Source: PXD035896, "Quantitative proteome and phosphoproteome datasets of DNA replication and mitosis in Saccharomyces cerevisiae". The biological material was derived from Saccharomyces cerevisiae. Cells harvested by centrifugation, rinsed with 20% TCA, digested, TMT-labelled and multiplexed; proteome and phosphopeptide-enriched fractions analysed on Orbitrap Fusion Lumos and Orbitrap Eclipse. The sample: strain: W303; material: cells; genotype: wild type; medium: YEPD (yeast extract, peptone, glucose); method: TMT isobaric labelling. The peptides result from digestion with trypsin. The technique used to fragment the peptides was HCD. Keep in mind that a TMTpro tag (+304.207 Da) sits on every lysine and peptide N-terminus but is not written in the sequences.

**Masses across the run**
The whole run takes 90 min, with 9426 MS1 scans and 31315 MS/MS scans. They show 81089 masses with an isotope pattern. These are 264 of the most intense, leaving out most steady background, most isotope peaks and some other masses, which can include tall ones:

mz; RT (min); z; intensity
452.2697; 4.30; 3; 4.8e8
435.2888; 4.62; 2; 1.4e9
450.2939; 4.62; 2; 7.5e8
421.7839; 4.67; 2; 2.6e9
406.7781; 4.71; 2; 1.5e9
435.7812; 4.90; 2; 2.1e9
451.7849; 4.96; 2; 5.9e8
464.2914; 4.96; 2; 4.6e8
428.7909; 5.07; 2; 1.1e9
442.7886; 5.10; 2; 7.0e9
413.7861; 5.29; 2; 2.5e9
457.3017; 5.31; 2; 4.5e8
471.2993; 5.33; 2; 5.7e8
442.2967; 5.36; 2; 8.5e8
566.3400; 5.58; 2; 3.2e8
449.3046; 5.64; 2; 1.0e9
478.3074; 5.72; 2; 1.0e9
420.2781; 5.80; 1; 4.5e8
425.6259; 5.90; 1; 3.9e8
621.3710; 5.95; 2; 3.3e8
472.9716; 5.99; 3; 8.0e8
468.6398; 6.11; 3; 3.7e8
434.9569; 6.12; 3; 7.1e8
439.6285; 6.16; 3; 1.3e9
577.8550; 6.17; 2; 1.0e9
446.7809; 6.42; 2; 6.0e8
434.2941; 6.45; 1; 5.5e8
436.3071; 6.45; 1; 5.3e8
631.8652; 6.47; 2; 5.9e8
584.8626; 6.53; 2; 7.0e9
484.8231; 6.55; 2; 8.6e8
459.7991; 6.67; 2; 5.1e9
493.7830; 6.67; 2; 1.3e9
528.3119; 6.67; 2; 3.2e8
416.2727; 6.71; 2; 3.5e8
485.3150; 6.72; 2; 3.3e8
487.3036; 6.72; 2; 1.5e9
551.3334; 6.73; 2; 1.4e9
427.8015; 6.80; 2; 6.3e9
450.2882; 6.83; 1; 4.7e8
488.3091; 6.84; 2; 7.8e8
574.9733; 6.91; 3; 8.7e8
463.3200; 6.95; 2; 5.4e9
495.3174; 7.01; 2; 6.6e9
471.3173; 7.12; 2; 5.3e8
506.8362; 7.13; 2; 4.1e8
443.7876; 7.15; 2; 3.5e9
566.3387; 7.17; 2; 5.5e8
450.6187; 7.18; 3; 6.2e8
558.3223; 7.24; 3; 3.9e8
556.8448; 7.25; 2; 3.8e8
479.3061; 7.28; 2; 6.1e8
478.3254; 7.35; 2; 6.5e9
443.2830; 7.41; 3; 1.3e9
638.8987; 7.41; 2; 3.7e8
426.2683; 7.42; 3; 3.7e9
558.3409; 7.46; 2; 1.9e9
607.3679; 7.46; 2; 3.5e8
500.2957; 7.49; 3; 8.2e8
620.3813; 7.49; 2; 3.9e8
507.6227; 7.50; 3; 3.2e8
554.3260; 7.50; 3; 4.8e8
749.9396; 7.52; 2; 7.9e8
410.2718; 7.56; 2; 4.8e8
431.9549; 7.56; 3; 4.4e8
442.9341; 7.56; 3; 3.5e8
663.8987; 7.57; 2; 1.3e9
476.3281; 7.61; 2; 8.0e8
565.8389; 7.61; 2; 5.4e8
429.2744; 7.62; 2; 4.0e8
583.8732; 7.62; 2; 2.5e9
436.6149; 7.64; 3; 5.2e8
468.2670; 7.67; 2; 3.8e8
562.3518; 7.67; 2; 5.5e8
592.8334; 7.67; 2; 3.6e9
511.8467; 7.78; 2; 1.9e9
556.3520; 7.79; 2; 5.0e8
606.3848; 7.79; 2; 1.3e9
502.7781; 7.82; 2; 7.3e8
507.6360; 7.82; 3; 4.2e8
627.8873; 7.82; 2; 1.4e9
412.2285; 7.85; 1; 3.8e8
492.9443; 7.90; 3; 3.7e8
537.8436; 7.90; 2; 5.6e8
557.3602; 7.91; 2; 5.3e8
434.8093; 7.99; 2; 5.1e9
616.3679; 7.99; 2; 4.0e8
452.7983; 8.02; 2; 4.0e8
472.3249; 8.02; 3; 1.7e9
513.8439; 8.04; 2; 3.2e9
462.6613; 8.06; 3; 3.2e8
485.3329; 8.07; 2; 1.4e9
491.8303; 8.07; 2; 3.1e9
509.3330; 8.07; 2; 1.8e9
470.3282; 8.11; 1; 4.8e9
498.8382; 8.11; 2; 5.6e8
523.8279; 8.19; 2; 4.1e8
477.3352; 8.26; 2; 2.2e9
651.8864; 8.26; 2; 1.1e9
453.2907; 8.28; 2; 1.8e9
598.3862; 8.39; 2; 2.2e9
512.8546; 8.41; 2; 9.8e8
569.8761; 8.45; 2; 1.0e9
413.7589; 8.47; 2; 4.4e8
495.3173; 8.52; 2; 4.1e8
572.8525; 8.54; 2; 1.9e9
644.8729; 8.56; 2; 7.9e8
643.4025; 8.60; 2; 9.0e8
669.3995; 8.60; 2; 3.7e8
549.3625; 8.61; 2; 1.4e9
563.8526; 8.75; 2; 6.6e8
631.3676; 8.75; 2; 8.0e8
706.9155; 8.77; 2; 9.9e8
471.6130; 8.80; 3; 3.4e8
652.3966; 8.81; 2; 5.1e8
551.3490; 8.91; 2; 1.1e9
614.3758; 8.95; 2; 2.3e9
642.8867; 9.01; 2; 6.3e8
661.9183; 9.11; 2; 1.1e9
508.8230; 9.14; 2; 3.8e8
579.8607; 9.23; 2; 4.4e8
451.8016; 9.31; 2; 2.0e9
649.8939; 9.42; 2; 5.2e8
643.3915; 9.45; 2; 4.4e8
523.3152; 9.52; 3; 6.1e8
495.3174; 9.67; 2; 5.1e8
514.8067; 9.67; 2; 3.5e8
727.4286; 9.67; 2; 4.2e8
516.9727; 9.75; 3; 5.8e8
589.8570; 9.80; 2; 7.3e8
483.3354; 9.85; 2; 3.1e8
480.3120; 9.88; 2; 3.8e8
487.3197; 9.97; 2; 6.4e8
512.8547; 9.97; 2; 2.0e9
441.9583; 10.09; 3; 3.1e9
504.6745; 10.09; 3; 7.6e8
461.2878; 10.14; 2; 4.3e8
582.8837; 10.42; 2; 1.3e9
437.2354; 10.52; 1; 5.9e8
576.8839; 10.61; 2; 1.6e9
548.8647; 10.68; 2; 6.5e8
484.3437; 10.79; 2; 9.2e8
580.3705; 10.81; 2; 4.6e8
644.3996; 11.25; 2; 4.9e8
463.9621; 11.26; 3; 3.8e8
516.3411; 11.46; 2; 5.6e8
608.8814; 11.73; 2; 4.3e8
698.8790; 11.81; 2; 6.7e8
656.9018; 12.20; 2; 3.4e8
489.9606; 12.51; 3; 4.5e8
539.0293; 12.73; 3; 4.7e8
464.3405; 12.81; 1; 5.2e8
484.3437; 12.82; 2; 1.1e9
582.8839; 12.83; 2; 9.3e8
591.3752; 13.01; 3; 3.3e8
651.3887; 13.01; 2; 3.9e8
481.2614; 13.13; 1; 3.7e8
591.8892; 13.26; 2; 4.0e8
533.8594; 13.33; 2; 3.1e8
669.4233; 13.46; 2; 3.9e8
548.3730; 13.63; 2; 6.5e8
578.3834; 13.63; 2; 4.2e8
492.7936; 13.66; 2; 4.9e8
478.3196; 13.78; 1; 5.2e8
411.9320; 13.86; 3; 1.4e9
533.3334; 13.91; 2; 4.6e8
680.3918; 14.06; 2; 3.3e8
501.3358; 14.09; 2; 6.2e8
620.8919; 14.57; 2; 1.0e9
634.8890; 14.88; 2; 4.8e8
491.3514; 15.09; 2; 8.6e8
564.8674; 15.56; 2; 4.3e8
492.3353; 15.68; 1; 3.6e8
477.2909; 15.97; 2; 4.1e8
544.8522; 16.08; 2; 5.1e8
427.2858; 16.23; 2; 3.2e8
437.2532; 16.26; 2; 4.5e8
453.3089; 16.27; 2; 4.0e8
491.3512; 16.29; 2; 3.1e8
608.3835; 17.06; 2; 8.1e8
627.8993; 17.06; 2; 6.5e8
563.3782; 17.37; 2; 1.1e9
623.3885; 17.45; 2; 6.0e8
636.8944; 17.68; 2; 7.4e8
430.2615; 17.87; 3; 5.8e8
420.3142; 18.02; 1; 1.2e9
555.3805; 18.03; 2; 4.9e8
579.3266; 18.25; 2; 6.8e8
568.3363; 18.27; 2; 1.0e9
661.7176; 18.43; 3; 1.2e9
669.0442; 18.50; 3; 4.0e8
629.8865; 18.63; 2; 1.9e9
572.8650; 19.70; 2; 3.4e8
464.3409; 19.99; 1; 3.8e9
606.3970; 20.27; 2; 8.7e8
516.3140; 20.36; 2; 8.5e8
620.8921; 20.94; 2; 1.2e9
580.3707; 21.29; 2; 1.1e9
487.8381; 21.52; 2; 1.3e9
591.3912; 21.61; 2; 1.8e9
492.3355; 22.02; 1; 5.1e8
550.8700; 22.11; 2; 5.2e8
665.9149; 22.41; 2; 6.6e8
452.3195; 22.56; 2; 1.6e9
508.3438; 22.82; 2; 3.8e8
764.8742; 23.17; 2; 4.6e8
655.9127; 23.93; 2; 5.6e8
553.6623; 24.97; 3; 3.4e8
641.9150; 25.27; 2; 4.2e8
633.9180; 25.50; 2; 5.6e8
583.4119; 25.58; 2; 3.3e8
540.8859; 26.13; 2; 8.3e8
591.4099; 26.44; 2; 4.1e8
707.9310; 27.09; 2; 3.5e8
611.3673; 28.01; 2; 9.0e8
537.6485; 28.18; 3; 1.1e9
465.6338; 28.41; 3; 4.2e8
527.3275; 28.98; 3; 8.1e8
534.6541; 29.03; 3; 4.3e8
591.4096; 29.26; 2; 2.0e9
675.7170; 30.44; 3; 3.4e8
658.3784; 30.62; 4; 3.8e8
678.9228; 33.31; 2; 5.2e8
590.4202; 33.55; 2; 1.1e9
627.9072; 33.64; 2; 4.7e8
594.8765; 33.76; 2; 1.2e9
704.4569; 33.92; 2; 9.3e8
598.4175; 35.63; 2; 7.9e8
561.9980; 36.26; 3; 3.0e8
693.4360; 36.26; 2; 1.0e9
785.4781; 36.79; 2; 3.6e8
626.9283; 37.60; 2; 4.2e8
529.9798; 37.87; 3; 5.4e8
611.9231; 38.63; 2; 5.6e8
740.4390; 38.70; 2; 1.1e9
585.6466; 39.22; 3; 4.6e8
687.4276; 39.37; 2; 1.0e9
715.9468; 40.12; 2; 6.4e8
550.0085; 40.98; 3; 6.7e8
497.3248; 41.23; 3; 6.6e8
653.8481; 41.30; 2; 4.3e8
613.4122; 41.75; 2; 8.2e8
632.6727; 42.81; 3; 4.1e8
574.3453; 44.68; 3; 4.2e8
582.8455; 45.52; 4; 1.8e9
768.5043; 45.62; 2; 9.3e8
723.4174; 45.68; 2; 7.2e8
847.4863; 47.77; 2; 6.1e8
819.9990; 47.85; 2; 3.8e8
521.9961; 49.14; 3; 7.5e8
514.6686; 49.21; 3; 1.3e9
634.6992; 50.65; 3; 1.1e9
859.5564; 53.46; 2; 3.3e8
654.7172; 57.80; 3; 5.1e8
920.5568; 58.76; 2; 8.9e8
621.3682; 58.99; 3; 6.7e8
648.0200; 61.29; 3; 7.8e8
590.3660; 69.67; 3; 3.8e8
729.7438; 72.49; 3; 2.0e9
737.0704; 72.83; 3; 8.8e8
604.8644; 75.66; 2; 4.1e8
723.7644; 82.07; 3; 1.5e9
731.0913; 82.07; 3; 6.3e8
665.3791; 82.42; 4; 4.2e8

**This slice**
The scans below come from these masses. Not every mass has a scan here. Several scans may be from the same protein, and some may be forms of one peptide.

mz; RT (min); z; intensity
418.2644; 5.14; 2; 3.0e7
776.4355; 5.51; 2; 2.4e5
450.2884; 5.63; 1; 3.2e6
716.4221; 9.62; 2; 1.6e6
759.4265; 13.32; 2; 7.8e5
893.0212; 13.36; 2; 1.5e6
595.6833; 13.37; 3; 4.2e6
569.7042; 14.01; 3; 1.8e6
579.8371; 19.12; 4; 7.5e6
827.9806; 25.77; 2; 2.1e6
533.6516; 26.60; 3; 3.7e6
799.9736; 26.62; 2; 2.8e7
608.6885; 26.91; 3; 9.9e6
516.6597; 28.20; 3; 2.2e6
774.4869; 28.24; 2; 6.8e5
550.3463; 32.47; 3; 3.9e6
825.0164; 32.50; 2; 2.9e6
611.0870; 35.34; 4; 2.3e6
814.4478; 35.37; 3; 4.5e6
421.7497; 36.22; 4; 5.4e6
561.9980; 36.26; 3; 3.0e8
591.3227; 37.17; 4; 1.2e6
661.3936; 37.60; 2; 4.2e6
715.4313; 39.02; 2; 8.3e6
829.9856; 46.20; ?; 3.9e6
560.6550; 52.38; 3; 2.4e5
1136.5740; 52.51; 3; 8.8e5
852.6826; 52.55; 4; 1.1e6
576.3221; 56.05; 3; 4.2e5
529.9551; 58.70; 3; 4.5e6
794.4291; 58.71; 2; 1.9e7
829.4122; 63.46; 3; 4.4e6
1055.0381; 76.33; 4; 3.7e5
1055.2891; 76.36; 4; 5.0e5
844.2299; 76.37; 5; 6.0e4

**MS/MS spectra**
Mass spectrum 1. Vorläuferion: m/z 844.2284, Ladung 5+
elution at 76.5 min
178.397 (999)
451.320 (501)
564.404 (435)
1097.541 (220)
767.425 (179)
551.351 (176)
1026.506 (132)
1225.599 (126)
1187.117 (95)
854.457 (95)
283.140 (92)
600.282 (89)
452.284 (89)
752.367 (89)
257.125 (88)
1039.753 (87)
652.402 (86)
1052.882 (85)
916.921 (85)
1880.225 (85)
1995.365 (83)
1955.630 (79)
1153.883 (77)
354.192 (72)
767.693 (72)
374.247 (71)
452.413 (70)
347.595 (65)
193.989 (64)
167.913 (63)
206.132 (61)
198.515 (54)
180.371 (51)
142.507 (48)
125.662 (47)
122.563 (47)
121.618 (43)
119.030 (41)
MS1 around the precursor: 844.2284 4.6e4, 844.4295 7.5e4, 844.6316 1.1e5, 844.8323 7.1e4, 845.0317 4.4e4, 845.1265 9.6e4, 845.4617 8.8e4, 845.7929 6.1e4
Labelled peaks: 257.125 -> int(QQ); 283.140 -> int(PGQ); 451.320 -> y1; 452.284 -> b1; 551.351 -> b2; 564.404 -> y2; 652.402 -> b3; 767.425 -> b4; 854.457 -> b5; 1026.506 -> b7; 1097.541 -> b8; 1225.599 -> b9
Call: FVTDSN(deam)GAQQSTTENPGQQQNVFSNVDLNNLLK, very likely

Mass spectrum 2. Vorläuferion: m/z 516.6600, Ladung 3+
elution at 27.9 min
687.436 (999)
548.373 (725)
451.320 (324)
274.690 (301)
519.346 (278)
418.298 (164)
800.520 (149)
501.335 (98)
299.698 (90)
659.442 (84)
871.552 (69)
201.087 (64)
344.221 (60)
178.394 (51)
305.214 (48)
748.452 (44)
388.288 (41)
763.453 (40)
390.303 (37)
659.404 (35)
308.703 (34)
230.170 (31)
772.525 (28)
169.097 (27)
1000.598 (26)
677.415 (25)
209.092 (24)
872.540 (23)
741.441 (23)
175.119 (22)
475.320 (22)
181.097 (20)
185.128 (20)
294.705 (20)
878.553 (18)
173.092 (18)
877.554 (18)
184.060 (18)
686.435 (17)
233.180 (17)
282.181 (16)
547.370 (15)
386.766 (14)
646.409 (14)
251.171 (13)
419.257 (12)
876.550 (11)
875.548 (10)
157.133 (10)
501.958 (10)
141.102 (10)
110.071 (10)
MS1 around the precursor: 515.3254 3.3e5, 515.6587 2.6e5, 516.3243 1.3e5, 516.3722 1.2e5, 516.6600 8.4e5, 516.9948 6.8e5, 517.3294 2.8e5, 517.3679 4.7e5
Labelled peaks: 141.102 -> int(PA-CO); 157.133 -> int(AI-CO); 169.097 -> int(PA); 173.092 -> int(AE-CO); 185.128 -> int(AI); 201.087 -> int(AE); 274.690 -> y2 2+; 282.181 -> int(PAI); 305.214 -> intact tag; 390.303 -> a1; 418.298 -> b1; 451.320 -> y1; 501.335 -> b2-H2O; 519.346 -> b2; 548.373 -> y2; 659.404 -> y3-H2O; 659.442 -> a4; 677.415 -> y3; 687.436 -> b4; 748.452 -> y4; 772.525 -> a5; 800.520 -> b5; 871.552 -> b6; 1000.598 -> b7
Call: ITPAIAEPK, near certain

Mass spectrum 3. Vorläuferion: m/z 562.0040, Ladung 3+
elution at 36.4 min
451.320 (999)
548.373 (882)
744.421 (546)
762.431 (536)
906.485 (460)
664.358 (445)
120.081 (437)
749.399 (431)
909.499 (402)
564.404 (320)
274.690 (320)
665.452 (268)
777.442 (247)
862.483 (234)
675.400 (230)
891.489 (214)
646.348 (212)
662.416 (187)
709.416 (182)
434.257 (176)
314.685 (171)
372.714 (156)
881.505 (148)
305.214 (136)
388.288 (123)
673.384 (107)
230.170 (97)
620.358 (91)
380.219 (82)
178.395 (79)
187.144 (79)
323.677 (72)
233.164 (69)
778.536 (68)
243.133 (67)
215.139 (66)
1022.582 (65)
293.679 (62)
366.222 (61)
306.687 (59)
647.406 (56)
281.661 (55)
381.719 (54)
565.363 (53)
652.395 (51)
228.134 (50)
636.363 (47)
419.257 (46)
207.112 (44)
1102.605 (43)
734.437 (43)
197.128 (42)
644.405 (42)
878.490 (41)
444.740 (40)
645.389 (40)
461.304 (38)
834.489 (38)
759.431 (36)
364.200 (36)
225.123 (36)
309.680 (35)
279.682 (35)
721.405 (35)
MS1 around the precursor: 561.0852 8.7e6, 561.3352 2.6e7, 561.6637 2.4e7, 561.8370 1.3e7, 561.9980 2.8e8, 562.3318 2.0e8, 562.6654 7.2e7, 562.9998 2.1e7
Labelled peaks: 120.081 -> F immonium; 228.134 -> int(IN); 274.690 -> y2 2+; 305.214 -> intact tag; 434.257 -> b1; 451.320 -> y1; 548.373 -> y2; 644.405 -> y3-H2O; 645.389 -> y3-NH3; 647.406 -> a3; 662.416 -> y3; 675.400 -> b3; 734.437 -> a4; 744.421 -> b4-H2O; 762.431 -> b4; 881.505 -> a5; 891.489 -> b5-H2O; 909.499 -> b5; 1022.582 -> b6
Call: EQLSFINPK, near certain

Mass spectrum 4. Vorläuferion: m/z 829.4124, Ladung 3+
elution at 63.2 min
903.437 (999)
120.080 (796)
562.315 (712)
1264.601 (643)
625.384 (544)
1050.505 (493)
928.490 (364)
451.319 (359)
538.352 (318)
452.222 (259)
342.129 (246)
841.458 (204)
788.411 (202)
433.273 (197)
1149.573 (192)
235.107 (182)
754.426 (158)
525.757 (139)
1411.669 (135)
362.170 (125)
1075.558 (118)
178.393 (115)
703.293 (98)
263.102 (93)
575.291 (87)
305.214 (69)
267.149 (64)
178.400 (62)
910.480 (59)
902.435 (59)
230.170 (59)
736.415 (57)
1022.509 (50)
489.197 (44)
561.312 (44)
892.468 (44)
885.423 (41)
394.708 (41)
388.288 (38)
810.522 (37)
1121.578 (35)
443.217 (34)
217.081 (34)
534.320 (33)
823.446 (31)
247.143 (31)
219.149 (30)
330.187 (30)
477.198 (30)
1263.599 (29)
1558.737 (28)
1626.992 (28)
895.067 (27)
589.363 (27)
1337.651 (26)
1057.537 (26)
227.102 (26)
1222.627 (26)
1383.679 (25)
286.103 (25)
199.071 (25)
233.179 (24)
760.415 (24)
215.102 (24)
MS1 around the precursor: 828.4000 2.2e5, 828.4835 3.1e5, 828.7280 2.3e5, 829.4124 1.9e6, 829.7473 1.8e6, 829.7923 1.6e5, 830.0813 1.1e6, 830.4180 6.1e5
Labelled peaks: 120.080 -> F immonium; 199.071 -> int(SE-H2O); 215.102 -> int(VD); 217.081 -> int(SE); 219.149 -> int(FV-CO); 227.102 -> int(EP); 235.107 -> int(FS); 247.143 -> int(FV); 263.102 -> int(DF); 305.214 -> intact tag; 342.129 -> int(PED); 362.170 -> int(DFV); 433.273 -> b1; 451.319 -> y1; 477.198 -> int(DFVD); 489.197 -> int(PEDF); 534.320 -> a2; 538.352 -> y2; 562.315 -> b2; 625.384 -> y3; 703.293 -> int(PEDFVD); 736.415 -> y4-H2O; 754.426 -> y4; 760.415 -> a4; 788.411 -> b4; 823.446 -> y5-H2O; 841.458 -> y5; 885.423 -> b5-H2O; 903.437 -> b5; 910.480 -> y6-H2O; 928.490 -> y6; 1022.509 -> a6; 1050.505 -> b6; 1075.558 -> y7; 1121.578 -> a7; 1149.573 -> b7; 1222.627 -> y8; 1264.601 -> b8; 1337.651 -> y9; 1383.679 -> a9; 1411.669 -> b9; 1558.737 -> b10
Call: QEPEDFVDFFSSESSK, near certain

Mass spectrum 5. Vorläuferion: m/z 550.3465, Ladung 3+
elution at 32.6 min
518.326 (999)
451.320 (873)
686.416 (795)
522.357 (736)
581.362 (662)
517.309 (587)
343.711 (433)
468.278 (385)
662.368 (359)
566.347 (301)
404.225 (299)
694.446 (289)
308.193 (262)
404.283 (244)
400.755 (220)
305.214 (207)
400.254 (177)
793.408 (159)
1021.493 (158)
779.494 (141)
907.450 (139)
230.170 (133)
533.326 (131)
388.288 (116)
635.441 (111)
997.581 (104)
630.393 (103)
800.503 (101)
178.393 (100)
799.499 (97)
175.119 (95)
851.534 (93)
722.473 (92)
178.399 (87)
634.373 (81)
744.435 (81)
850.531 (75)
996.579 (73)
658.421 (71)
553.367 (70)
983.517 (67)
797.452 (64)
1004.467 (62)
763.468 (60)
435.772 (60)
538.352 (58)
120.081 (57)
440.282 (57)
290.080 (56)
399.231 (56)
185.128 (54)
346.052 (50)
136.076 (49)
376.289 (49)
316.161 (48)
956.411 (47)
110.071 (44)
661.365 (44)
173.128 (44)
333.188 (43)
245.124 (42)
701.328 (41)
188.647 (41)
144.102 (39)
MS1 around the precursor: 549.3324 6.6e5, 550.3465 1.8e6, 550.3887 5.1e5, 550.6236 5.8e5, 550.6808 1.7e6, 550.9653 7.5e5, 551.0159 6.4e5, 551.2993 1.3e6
Labelled peaks: 185.128 -> int(AI); 305.214 -> intact tag; 376.289 -> a1; 404.283 -> b1; 451.320 -> y1; 518.326 -> b2; 522.357 -> y2; 635.441 -> y3; 658.421 -> a4; 686.416 -> b4; 722.473 -> y4; 779.494 -> y5; 799.499 -> b5; 850.531 -> y6; 996.579 -> b8-H2O
Call: VNPAIAGSLAK, near certain

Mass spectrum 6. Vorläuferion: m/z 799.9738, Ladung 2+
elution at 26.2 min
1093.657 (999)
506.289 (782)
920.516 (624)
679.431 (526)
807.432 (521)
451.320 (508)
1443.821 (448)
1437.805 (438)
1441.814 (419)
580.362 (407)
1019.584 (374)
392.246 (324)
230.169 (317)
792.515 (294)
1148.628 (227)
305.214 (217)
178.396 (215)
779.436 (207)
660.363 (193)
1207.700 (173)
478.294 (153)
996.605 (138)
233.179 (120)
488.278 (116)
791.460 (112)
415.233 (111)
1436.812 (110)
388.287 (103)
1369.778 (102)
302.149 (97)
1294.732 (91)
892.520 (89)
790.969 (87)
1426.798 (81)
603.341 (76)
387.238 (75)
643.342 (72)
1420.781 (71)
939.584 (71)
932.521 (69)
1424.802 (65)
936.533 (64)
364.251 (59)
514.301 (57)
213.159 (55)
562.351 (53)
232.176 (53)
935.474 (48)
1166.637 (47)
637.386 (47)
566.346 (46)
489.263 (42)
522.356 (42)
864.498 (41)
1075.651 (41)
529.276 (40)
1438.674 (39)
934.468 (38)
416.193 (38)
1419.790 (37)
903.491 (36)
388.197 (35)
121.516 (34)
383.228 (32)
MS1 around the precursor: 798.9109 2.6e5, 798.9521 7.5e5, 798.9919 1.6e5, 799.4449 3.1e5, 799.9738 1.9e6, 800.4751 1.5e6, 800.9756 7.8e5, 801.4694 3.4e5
Labelled peaks: 213.159 -> int(IV); 302.149 -> int(PGF); 305.214 -> intact tag; 364.251 -> a1; 392.246 -> b1; 415.233 -> int(PGFI); 416.193 -> int(NPGF); 451.320 -> y1; 478.294 -> a2; 488.278 -> b2-H2O; 489.263 -> b2-NH3; 506.289 -> b2; 514.301 -> int(PGFIV); 562.351 -> y2-H2O; 580.362 -> y2; 603.341 -> b3; 643.342 -> b4-NH3; 660.363 -> b4; 679.431 -> y3; 779.436 -> a5; 790.969 -> parent-H2O 2+; 791.460 -> parent-NH3 2+; 792.515 -> y4; 807.432 -> b5; 892.520 -> a6; 903.491 -> b6-NH3; 920.516 -> b6; 939.584 -> y5; 996.605 -> y6; 1019.584 -> b7; 1075.651 -> y7-H2O; 1093.657 -> y7; 1148.628 -> b8; 1207.700 -> y8
Call: SNPGFIVEK, near certain

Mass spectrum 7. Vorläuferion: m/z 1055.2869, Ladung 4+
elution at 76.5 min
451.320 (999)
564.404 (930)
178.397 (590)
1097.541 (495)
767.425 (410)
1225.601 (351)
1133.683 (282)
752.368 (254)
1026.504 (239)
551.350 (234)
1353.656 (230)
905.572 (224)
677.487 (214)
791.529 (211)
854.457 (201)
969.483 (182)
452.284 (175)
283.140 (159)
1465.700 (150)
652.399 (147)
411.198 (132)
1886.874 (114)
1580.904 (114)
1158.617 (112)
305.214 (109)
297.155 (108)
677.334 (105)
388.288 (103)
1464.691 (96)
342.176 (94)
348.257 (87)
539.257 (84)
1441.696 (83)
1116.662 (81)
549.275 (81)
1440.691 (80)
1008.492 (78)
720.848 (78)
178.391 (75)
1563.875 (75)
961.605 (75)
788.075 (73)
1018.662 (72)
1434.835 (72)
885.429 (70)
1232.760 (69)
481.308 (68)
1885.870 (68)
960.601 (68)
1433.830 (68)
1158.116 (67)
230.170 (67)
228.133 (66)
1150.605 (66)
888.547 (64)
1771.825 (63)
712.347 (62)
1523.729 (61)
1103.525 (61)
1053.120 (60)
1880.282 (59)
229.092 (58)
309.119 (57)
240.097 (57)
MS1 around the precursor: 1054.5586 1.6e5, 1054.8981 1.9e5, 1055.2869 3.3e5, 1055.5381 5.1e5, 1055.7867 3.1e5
Labelled peaks: 228.133 -> int(LN); 229.092 -> int(NN); 283.140 -> int(PGQ); 305.214 -> intact tag; 342.176 -> int(QNV); 411.198 -> int(PGQQ); 451.320 -> y1; 452.284 -> b1; 539.257 -> int(PGQQQ); 551.350 -> b2; 564.404 -> y2; 652.399 -> b3; 677.487 -> y3; 767.425 -> b4; 791.529 -> y4; 854.457 -> b5; 888.547 -> y5-NH3; 905.572 -> y5; 969.483 -> b6; 1008.492 -> b7-H2O; 1018.662 -> y6; 1026.504 -> b7; 1097.541 -> b8; 1116.662 -> y7-NH3; 1133.683 -> y7; 1158.116 -> y18-NH3 2+; 1158.617 -> y18-NH3 2+ iso1; 1225.601 -> b9; 1232.760 -> y8; 1353.656 -> b10; 1433.830 -> y10; 1434.835 -> y10 iso1; 1440.691 -> b11; 1441.696 -> b11 iso1; 1523.729 -> b12-H2O; 1563.875 -> y11-NH3; 1580.904 -> y11; 1771.825 -> b14; 1885.870 -> b15; 1886.874 -> b15 iso1
Call: FVTDSN(deam)GAQQSTTENPGQQQNVFSNVDLNNLLK via the M+1 peak, very likely

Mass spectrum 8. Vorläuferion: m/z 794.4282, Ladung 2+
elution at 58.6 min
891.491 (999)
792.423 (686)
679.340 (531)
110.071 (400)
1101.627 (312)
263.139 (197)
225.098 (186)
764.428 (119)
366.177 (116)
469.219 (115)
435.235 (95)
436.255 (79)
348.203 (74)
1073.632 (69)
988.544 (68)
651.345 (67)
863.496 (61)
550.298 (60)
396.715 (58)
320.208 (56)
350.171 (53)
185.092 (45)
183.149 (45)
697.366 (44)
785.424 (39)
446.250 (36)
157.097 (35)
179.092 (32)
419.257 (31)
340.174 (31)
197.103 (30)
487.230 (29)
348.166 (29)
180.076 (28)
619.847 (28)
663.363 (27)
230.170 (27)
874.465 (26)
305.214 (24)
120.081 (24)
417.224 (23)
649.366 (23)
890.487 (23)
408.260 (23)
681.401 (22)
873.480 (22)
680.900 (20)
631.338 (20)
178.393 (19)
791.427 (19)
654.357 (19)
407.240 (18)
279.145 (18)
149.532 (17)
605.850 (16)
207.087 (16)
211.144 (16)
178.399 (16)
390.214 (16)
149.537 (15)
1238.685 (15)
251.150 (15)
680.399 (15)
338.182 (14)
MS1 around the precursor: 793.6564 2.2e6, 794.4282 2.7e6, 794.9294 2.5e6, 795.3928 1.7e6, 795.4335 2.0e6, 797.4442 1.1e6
Labelled peaks: 110.071 -> H immonium; 120.081 -> F immonium; 157.097 -> int(SP-CO); 183.149 -> int(PL-CO); 185.092 -> int(SP); 197.103 -> int(HS-CO); 207.087 -> int(HS-H2O); 211.144 -> int(PL); 225.098 -> int(HS); 251.150 -> int(LH); 263.139 -> y2; 305.214 -> intact tag; 338.182 -> int(LHS); 348.203 -> int(PLH); 350.171 -> y3; 408.260 -> a1; 435.235 -> int(PLHS); 436.255 -> b1; 469.219 -> y4-H2O; 487.230 -> y4; 550.298 -> b2; 619.847 -> b8 2+; 651.345 -> a3; 654.357 -> b9-H2O 2+; 663.363 -> b9 2+; 679.340 -> b3; 697.366 -> y6; 764.428 -> a4; 785.424 -> parent-H2O 2+; 792.423 -> b4; 863.496 -> a5; 873.480 -> b5-H2O; 874.465 -> b5-NH3; 891.491 -> b5; 988.544 -> b6; 1073.632 -> a7; 1101.627 -> b7; 1238.685 -> b8
Call: MNEIVPLHSPF, near certain

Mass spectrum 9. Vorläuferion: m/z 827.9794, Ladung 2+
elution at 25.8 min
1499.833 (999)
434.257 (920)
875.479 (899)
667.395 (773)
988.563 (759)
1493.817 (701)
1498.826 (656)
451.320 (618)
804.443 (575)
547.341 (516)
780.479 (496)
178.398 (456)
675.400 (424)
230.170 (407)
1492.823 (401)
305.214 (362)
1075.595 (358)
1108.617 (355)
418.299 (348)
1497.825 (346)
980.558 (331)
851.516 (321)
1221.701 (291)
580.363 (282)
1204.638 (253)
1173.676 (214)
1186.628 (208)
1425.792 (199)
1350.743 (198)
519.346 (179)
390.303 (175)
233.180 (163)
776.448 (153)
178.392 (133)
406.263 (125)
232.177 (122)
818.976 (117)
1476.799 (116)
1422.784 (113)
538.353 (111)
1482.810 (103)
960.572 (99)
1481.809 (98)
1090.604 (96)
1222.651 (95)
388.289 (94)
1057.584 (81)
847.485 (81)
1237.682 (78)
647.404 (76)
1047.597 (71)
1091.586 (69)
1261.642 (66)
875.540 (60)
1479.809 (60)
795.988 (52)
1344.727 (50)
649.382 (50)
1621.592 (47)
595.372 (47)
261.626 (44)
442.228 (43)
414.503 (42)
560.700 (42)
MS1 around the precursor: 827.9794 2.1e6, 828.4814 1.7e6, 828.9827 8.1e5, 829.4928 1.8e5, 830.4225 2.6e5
Labelled peaks: 305.214 -> intact tag; 406.263 -> a1; 434.257 -> b1; 442.228 -> int(IQEA); 451.320 -> y1; 519.346 -> a2; 547.341 -> b2; 580.363 -> y2; 647.404 -> a3; 649.382 -> y3-H2O; 667.395 -> y3; 675.400 -> b3; 776.448 -> a4; 780.479 -> y4; 804.443 -> b4; 818.976 -> parent-H2O 2+; 847.485 -> a5; 851.516 -> y5; 875.479 -> b5; 960.572 -> a6; 980.558 -> y6; 988.563 -> b6; 1047.597 -> a7; 1057.584 -> b7-H2O; 1075.595 -> b7; 1090.604 -> y7-H2O; 1091.586 -> y7-NH3; 1108.617 -> y7; 1186.628 -> b8-H2O; 1204.638 -> b8; 1221.701 -> y8
Call: EIQEALSEK, near certain

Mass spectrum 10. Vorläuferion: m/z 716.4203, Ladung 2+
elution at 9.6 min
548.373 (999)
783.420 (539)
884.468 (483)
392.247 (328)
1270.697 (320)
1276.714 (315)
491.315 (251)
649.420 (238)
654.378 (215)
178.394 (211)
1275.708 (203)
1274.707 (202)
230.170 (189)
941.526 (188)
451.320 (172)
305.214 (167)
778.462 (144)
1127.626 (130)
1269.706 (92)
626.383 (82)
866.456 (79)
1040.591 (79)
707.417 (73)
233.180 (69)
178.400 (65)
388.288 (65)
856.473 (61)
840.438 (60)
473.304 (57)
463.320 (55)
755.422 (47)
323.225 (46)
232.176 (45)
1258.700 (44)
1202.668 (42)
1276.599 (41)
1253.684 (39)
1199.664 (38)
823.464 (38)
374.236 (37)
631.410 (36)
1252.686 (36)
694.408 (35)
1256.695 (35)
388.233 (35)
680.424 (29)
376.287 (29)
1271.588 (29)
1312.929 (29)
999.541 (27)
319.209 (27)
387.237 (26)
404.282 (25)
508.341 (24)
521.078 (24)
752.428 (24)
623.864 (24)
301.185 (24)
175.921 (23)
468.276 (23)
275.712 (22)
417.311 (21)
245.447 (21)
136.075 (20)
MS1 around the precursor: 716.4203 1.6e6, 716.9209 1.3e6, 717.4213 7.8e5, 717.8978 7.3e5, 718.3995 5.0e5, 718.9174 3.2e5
Labelled peaks: 136.075 -> Y immonium; 305.214 -> intact tag; 392.247 -> b1; 451.320 -> y1; 463.320 -> a2; 473.304 -> b2-H2O; 491.315 -> b2; 548.373 -> y2; 626.383 -> a3; 631.410 -> y3-H2O; 649.420 -> y3; 654.378 -> b3; 707.417 -> parent-H2O 2+; 755.422 -> a4; 778.462 -> y4; 783.420 -> b4; 856.473 -> a5; 866.456 -> b5-H2O; 884.468 -> b5; 941.526 -> y5; 1040.591 -> y6
Call: SVYETPK, near certain

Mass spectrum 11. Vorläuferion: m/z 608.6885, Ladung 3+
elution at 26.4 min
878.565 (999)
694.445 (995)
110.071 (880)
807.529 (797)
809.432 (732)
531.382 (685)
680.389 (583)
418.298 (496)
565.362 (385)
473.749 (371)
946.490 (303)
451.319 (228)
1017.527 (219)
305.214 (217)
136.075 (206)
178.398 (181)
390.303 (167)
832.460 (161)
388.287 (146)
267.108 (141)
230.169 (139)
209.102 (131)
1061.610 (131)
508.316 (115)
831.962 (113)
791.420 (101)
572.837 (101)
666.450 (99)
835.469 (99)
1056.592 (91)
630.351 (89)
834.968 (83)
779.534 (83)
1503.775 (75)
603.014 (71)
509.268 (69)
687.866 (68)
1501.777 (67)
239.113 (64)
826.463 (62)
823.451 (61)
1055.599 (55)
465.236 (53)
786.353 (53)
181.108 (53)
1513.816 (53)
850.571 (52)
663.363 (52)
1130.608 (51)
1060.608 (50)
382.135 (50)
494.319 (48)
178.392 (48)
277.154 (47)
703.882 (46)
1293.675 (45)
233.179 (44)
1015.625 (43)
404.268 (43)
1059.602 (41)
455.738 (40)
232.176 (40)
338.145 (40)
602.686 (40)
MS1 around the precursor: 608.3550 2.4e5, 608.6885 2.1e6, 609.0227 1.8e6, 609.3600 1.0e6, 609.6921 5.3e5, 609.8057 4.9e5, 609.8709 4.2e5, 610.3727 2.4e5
Labelled peaks: 110.071 -> H immonium; 136.075 -> Y immonium; 181.108 -> int(AH-CO); 209.102 -> int(AH); 239.113 -> int(HE-CO); 267.108 -> int(HE); 277.154 -> int(IY); 305.214 -> intact tag; 338.145 -> int(AHE); 382.135 -> int(HED); 390.303 -> a1; 418.298 -> b1; 451.319 -> y1; 465.236 -> y5-NH3 2+; 473.749 -> y5 2+; 508.316 -> b6 2+; 509.268 -> y6 2+; 531.382 -> b2; 565.362 -> y2; 572.837 -> b7 2+; 602.686 -> parent-H2O 3+; 603.014 -> parent-NH3 3+; 630.351 -> b8 2+; 663.363 -> y3-NH3; 666.450 -> a3; 680.389 -> y3; 694.445 -> b3; 703.882 -> y9 2+; 779.534 -> a4; 791.420 -> y4-H2O; 807.529 -> b4; 809.432 -> y4; 850.571 -> a5; 878.565 -> b5; 946.490 -> y5; 1015.625 -> b6; 1017.527 -> y6; 1130.608 -> y7; 1293.675 -> y8
Call: IIYLAHEDNK, near certain

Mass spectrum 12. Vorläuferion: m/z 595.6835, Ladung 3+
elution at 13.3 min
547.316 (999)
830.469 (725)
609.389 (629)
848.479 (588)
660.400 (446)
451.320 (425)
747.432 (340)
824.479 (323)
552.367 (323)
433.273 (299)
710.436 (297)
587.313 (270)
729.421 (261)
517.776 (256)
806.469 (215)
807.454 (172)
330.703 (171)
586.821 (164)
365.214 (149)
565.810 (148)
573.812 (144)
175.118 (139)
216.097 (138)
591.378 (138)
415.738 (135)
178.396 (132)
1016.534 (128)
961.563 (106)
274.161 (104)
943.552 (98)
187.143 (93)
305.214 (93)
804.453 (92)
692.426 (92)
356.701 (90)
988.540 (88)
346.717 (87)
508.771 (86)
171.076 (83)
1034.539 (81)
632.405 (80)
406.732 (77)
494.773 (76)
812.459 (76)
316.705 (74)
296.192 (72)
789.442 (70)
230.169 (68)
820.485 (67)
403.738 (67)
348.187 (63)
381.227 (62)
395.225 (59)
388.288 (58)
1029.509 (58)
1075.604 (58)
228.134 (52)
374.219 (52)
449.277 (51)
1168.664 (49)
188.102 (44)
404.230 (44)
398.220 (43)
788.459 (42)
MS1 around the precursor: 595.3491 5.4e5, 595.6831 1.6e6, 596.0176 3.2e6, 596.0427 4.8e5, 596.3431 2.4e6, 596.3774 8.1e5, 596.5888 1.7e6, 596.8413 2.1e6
Labelled peaks: 188.102 -> int(NT-CO); 216.097 -> int(NT); 228.134 -> int(NL); 296.192 -> y3-H2O 2+; 305.214 -> intact tag; 346.717 -> y4-H2O 2+; 403.738 -> y5-H2O 2+; 404.230 -> y5-NH3 2+; 433.273 -> b1; 451.320 -> y1; 547.316 -> b2; 552.367 -> y2; 591.378 -> y3-H2O; 609.389 -> y3; 632.405 -> a3; 660.400 -> b3; 692.426 -> y4-H2O; 710.436 -> y4; 729.421 -> b4-H2O; 747.432 -> b4; 806.469 -> y5-H2O; 807.454 -> y5-NH3; 820.485 -> a5; 824.479 -> y5; 830.469 -> b5-H2O; 848.479 -> b5; 943.552 -> b6-H2O; 961.563 -> b6; 1075.604 -> b7
Call: QNLSTINTGTK, near certain

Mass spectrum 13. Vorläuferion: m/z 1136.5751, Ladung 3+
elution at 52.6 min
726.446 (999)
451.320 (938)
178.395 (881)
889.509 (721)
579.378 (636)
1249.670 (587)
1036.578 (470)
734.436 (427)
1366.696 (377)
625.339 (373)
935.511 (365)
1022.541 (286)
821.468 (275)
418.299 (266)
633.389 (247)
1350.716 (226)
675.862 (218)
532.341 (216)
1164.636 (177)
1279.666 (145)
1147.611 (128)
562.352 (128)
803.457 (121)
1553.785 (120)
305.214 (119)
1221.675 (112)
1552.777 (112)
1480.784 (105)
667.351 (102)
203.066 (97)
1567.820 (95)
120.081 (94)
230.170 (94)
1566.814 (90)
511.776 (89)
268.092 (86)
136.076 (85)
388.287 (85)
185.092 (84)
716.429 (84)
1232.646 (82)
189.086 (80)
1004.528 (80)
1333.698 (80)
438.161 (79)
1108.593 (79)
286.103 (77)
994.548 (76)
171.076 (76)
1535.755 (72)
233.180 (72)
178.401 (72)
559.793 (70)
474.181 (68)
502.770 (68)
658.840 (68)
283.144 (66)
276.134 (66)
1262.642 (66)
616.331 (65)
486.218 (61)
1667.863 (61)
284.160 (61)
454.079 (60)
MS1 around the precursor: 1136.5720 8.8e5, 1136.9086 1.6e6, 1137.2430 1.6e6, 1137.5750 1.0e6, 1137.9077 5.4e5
Labelled peaks: 120.081 -> F immonium; 136.076 -> Y immonium; 171.076 -> int(TS-H2O); 189.086 -> int(TS); 203.066 -> int(SD); 276.134 -> int(QF); 305.214 -> intact tag; 418.299 -> b1; 451.320 -> y1; 532.341 -> b2; 562.352 -> y2-NH3; 579.378 -> y2; 633.389 -> b3; 716.429 -> b4-H2O; 726.446 -> y3; 734.436 -> b4; 803.457 -> b5-H2O; 821.468 -> b5; 889.509 -> y4; 935.511 -> b6; 994.548 -> a7; 1004.528 -> b7-H2O; 1022.541 -> b7; 1036.578 -> y5; 1147.611 -> y6-NH3; 1164.636 -> y6; 1221.675 -> a9; 1232.646 -> b9-NH3; 1249.670 -> b9; 1262.642 -> y7-NH3; 1279.666 -> y7; 1333.698 -> b10-NH3; 1350.716 -> b10; 1366.696 -> y8; 1535.755 -> b12-NH3; 1552.777 -> b12; 1553.785 -> b12 iso1; 1566.814 -> y10; 1567.820 -> y10 iso1; 1667.863 -> y11
Call: LNTTSNSNLTSDSTTSLSDQFYFQK, near certain

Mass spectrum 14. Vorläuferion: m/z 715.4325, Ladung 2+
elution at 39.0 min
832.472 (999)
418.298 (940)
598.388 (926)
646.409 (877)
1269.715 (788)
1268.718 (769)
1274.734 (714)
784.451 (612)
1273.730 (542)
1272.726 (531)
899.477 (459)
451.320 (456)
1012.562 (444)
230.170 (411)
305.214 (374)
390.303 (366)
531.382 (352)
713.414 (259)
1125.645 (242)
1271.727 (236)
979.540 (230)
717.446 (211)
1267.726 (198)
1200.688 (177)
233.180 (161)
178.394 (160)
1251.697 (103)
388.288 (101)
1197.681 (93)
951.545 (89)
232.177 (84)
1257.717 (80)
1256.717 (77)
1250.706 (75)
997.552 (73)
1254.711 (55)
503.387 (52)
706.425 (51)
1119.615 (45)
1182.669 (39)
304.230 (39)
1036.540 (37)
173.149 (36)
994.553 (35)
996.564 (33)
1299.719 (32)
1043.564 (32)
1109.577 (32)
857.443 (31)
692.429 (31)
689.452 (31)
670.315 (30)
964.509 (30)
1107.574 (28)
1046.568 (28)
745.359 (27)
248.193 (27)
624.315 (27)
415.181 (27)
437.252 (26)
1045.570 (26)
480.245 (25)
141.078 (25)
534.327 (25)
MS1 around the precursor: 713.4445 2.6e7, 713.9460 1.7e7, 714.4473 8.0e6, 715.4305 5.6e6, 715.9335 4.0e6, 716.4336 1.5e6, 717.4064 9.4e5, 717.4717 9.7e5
Labelled peaks: 305.214 -> intact tag; 390.303 -> a1; 415.181 -> int(IDAD); 418.298 -> b1; 451.320 -> y1; 503.387 -> a2; 531.382 -> b2; 598.388 -> y2; 646.409 -> b3; 689.452 -> a4; 706.425 -> parent-H2O 2+; 713.414 -> y3; 717.446 -> b4; 784.451 -> y4; 832.472 -> b5; 899.477 -> y5; 951.545 -> a6; 979.540 -> b6; 994.553 -> y6-H2O; 1012.562 -> y6
Call: LIDADFK, near certain

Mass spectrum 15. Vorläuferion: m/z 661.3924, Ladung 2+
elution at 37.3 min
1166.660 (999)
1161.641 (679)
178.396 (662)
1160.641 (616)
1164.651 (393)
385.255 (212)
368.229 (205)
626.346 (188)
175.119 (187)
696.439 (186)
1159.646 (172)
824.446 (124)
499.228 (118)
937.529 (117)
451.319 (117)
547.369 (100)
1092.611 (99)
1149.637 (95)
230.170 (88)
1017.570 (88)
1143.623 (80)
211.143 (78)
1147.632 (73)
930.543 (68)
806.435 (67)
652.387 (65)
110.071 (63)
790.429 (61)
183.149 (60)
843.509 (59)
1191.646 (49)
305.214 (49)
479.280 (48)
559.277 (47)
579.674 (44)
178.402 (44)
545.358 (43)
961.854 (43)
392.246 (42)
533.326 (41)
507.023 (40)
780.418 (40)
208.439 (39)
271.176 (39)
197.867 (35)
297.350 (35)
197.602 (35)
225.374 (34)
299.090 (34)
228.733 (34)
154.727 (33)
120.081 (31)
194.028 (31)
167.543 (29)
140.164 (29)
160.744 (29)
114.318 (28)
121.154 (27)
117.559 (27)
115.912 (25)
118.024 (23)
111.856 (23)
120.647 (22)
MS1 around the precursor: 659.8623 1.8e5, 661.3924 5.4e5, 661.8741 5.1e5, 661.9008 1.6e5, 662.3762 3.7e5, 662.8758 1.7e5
Labelled peaks: 120.081 -> F immonium; 175.119 -> y1; 271.176 -> y2-NH3; 305.214 -> intact tag; 368.229 -> y3-NH3; 385.255 -> y3; 392.246 -> b1; 479.280 -> b2; 626.346 -> b3; 652.387 -> parent-H2O 2+; 696.439 -> y6; 806.435 -> b5-H2O; 824.446 -> b5; 843.509 -> y7; 930.543 -> y8; 937.529 -> b6
Call: SSFPTIPLR, near certain

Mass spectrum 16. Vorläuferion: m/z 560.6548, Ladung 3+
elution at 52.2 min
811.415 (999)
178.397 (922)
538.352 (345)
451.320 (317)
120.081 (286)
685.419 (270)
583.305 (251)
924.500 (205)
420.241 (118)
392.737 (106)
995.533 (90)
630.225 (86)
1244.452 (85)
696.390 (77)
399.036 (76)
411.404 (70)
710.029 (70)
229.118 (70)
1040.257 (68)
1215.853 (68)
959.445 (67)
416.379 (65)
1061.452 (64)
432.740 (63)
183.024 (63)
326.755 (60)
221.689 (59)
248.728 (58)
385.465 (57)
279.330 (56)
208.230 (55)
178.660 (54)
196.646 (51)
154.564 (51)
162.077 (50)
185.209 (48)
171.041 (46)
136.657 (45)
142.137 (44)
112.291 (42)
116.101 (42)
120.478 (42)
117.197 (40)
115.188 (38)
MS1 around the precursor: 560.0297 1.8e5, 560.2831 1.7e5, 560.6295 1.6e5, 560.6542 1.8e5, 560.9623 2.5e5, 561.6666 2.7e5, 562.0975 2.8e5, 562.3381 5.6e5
Labelled peaks: 120.081 -> F immonium; 229.118 -> int(ID); 420.241 -> b1; 451.320 -> y1; 538.352 -> y2; 583.305 -> b2; 685.419 -> y3; 696.390 -> b3; 811.415 -> b4; 924.500 -> b5; 995.533 -> b6
Call: DYIDLAFSK, near certain

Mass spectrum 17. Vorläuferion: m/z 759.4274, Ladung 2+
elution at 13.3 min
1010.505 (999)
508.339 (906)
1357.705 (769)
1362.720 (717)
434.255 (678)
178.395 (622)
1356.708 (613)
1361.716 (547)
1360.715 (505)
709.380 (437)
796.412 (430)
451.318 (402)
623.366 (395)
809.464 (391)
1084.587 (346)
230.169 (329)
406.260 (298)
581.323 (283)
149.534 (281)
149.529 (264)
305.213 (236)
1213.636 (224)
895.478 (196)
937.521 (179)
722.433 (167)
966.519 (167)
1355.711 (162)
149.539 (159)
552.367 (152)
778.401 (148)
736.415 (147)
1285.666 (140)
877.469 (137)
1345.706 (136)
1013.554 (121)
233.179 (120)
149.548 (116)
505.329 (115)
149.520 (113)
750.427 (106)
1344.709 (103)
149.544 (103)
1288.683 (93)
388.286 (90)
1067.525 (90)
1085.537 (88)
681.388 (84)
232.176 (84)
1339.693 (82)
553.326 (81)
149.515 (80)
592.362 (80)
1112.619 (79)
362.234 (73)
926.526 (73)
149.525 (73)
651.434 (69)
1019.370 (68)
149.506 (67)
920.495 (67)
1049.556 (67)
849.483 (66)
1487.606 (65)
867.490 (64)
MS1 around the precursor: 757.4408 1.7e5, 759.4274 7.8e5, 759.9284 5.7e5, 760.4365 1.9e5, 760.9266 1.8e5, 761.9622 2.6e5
Labelled peaks: 305.213 -> intact tag; 406.260 -> a1; 434.255 -> b1; 451.318 -> y1; 508.339 -> y2; 553.326 -> a2; 581.323 -> b2; 623.366 -> y3; 681.388 -> a3; 709.380 -> b3; 722.433 -> y4; 778.401 -> b4-H2O; 796.412 -> b4; 809.464 -> y5; 867.490 -> a5; 877.469 -> b5-H2O; 895.478 -> b5; 920.495 -> y6-NH3; 937.521 -> y6; 1010.505 -> b6; 1067.525 -> b7; 1084.587 -> y7
Call: EFQSVDGK, near certain

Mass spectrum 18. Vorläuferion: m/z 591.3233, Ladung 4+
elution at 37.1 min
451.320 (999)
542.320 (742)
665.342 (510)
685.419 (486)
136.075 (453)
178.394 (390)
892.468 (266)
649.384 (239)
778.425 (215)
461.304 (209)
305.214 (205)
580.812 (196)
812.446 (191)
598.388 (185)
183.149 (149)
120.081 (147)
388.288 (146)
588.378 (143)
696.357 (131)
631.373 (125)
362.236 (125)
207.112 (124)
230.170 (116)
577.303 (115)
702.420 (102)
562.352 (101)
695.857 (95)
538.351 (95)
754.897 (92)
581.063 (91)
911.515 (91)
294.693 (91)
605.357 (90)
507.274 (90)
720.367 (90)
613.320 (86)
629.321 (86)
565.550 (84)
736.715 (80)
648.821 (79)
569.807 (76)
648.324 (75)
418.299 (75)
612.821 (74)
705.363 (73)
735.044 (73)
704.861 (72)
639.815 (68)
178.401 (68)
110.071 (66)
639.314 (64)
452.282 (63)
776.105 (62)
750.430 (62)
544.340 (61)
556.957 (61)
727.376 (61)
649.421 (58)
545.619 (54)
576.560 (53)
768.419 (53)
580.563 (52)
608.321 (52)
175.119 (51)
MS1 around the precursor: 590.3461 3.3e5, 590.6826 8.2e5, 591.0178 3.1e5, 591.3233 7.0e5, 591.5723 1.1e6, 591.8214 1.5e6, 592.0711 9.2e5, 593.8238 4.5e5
Labelled peaks: 120.081 -> F immonium; 305.214 -> intact tag; 451.320 -> y1; 507.274 -> b2; 598.388 -> y2; 608.321 -> b3; 665.342 -> b4; 685.419 -> y3; 750.430 -> a5; 778.425 -> b5; 892.468 -> b6
Call: SDTGINPISSSNTVSFK, very likely

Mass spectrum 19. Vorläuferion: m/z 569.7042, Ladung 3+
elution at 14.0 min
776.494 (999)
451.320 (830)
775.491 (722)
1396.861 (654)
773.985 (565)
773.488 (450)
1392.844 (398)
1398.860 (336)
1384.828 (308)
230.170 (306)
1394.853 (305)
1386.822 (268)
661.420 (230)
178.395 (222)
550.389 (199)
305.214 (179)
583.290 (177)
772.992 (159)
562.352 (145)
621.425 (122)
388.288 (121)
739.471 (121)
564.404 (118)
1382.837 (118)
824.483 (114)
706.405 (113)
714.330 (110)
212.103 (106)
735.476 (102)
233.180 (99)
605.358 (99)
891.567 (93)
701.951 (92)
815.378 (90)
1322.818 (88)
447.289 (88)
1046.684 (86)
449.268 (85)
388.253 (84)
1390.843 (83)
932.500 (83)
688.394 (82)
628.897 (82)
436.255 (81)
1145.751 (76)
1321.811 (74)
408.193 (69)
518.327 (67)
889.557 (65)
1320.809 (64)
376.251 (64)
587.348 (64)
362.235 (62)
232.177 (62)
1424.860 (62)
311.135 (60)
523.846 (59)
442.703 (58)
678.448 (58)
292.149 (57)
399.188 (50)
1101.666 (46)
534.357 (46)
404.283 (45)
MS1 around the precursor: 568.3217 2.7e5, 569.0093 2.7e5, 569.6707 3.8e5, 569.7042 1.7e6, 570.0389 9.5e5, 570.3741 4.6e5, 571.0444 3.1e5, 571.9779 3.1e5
Labelled peaks: 305.214 -> intact tag; 362.235 -> b1; 449.268 -> b2; 451.320 -> y1; 523.846 -> y3 2+; 534.357 -> a3; 562.352 -> b3; 628.897 -> b6 2+; 661.420 -> b4; 824.483 -> b5; 1046.684 -> y3; 1145.751 -> y4
Call: GSIVYKK, near certain

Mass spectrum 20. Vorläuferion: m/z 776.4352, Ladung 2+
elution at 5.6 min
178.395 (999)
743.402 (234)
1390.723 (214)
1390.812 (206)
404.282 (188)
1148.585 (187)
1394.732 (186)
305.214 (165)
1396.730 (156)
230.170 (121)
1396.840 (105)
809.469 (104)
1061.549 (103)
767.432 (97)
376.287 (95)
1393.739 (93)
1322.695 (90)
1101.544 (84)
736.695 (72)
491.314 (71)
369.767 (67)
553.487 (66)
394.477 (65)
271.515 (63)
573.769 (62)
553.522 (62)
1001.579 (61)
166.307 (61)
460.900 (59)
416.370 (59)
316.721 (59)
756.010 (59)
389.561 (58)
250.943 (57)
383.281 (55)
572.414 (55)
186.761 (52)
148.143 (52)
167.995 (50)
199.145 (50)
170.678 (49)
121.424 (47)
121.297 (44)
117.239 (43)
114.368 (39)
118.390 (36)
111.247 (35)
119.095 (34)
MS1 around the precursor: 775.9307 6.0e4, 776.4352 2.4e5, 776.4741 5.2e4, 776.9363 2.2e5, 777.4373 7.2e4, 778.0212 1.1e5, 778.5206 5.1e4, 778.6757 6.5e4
Labelled peaks: 305.214 -> intact tag; 376.287 -> a1; 404.282 -> b1; 491.314 -> b2; 743.402 -> b4; 767.432 -> parent-H2O 2+; 809.469 -> y4; 1061.549 -> y6; 1101.544 -> b7; 1148.585 -> y7
Call: VSHDQTEK, very likely

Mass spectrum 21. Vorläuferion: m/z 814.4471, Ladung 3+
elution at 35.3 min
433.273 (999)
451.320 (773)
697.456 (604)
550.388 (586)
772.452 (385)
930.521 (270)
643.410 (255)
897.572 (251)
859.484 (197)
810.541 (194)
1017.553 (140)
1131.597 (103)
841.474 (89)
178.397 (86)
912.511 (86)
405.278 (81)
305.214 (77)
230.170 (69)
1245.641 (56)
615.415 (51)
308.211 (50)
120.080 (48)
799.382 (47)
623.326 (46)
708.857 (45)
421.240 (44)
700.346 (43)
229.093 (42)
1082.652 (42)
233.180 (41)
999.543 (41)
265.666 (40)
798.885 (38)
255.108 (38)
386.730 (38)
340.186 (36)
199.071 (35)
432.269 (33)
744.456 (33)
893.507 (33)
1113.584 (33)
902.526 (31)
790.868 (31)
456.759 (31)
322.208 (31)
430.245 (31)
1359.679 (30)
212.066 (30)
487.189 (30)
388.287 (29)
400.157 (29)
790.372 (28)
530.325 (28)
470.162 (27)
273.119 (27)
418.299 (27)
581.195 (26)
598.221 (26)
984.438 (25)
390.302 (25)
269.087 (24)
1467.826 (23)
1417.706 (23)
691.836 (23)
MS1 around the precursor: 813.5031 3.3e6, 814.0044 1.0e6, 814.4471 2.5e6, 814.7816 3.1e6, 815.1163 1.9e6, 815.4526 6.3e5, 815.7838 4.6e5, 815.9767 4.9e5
Labelled peaks: 120.080 -> F immonium; 229.093 -> int(NN); 255.108 -> int(ASN-H2O); 273.119 -> int(ASN); 305.214 -> intact tag; 340.186 -> int(PLE); 400.157 -> int(NNNG); 405.278 -> a1; 433.273 -> b1; 451.320 -> y1; 530.325 -> b2; 550.388 -> y2; 615.415 -> a3; 643.410 -> b3; 697.456 -> y3; 744.456 -> a4; 772.452 -> b4; 810.541 -> y4; 841.474 -> b5-H2O; 859.484 -> b5; 897.572 -> y5; 902.526 -> a6; 912.511 -> b6-H2O; 930.521 -> b6; 999.543 -> b7-H2O; 1017.553 -> b7; 1082.652 -> y7; 1113.584 -> b8-H2O; 1131.597 -> b8; 1245.641 -> b9; 1359.679 -> b10
Call: QPLESASNNNGQSLFVK, near certain

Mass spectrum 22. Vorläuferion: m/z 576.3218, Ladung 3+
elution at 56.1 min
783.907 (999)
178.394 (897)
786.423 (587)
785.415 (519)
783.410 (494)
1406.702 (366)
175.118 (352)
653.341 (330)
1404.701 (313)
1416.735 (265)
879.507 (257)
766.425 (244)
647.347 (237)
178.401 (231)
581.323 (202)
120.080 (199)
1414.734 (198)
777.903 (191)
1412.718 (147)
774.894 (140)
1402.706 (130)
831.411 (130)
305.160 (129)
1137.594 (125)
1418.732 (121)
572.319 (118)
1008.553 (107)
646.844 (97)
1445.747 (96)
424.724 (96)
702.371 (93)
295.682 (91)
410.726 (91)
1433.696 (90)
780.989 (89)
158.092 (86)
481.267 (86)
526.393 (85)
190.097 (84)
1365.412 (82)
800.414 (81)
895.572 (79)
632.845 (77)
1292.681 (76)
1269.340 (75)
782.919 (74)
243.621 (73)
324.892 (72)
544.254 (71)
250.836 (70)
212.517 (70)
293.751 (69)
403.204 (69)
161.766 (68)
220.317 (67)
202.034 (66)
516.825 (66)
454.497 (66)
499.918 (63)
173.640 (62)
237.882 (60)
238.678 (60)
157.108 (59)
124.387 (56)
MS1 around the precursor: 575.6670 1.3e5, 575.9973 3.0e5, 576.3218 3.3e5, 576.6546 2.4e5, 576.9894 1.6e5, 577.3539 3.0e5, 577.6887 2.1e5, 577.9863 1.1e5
Labelled peaks: 120.080 -> F immonium; 157.108 -> y1-H2O; 158.092 -> y1-NH3; 175.118 -> y1; 295.682 -> b2 2+; 305.160 -> y2-NH3; 424.724 -> b4 2+; 481.267 -> b5 2+; 572.319 -> b7-H2O 2+; 581.323 -> b7 2+; 646.844 -> b8 2+; 647.347 -> y10 2+; 653.341 -> y5; 702.371 -> b3-NH3; 766.425 -> y6; 831.411 -> b4-NH3; 879.507 -> y7; 1008.553 -> y8; 1137.594 -> y9; 1292.681 -> b8
Call: EREEILSMIFR, near certain

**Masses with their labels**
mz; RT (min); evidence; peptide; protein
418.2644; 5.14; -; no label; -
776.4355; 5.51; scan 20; VSHDQTEK; YER079W
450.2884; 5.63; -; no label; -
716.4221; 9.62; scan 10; SVYETPK; SEC65
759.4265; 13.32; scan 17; EFQSVDGK; RPC53
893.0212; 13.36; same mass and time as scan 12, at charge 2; QNLSTINTGTK; NUG1
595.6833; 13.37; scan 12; QNLSTINTGTK; NUG1
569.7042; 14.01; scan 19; GSIVYKK; MRPL33
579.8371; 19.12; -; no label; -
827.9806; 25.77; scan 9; EIQEALSEK; RPC53
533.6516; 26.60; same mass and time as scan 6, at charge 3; SNPGFIVEK; MRPL33
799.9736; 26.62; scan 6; SNPGFIVEK; MRPL33
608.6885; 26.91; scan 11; IIYLAHEDNK; PRE10
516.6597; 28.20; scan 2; ITPAIAEPK; ENT3
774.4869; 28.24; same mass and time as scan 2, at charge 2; ITPAIAEPK; ENT3
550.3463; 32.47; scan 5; VNPAIAGSLAK; MRPL33
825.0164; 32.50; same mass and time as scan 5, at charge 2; VNPAIAGSLAK; MRPL33
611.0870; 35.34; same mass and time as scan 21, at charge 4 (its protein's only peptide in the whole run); QPLESASNNNGQSLFVK; RFA2 (rests on one peptide)
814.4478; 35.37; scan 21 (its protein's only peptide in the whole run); QPLESASNNNGQSLFVK; RFA2 (rests on one peptide)
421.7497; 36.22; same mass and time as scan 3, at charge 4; EQLSFINPK; SEC65
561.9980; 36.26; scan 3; EQLSFINPK; SEC65
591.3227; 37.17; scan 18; SDTGINPISSSNTVSFK; NDD1
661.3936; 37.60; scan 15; SSFPTIPLR; NUG1
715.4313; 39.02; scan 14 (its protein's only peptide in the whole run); LIDADFK; SCM3 (rests on one peptide)
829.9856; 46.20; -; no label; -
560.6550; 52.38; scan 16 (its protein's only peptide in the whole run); DYIDLAFSK; TOP2 (rests on one peptide)
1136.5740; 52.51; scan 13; LNTTSNSNLTSDSTTSLSDQFYFQK; YER079W
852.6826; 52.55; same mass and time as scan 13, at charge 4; LNTTSNSNLTSDSTTSLSDQFYFQK; YER079W
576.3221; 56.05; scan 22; EREEILSMIFR; ENT3
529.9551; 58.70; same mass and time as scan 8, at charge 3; MNEIVPLHSPF; SEC65
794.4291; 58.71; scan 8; MNEIVPLHSPF; SEC65
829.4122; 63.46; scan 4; QEPEDFVDFFSSESSK; ENT3
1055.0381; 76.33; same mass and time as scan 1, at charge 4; FVTDSN(deam)GAQQSTTENPGQQQNVFSNVDLNNLLK; NDD1
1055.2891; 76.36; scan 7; FVTDSN(deam)GAQQSTTENPGQQQNVFSNVDLNNLLK via the M+1 peak; NDD1
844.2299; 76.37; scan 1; FVTDSN(deam)GAQQSTTENPGQQQNVFSNVDLNNLLK; NDD1

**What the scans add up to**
- Scans 1, 7 and 18: 2 peptides of Nuclear division defective protein 1 (NDD1, Q08887). These scans cover residues 187-219 and 440-456 of its 554 residues.
- Scans 2, 4 and 22: 3 peptides of Epsin-3 (ENT3, P47160). These scans cover residues 64-74, 234-249 and 319-327 of its 408 residues.
- Scans 3, 8 and 10: 3 peptides of Signal recognition particle subunit SEC65 (SEC65, P29478). These scans cover residues 69-77, 228-238 and 247-253 of its 273 residues.
- Scans 5, 6 and 19: 3 peptides of Large ribosomal subunit protein uL30m (MRPL33, P20084). These scans cover residues 32-49 and 74-82 of its 86 residues.
- Scans 9 and 17: 2 peptides of DNA-directed RNA polymerase III subunit RPC4 (RPC53, P25441). These scans cover residues 218-226 and 267-274 of its 422 residues.
- Scans 12 and 15: 2 peptides of Nuclear GTP-binding protein NUG1 (NUG1, P40010). These scans cover residues 232-240 and 467-477 of its 520 residues.
- Scans 13 and 20: 2 peptides of Uncharacterized protein YER079W (YER079W, P40052). These scans cover residues 138-145 and 149-173 of its 210 residues.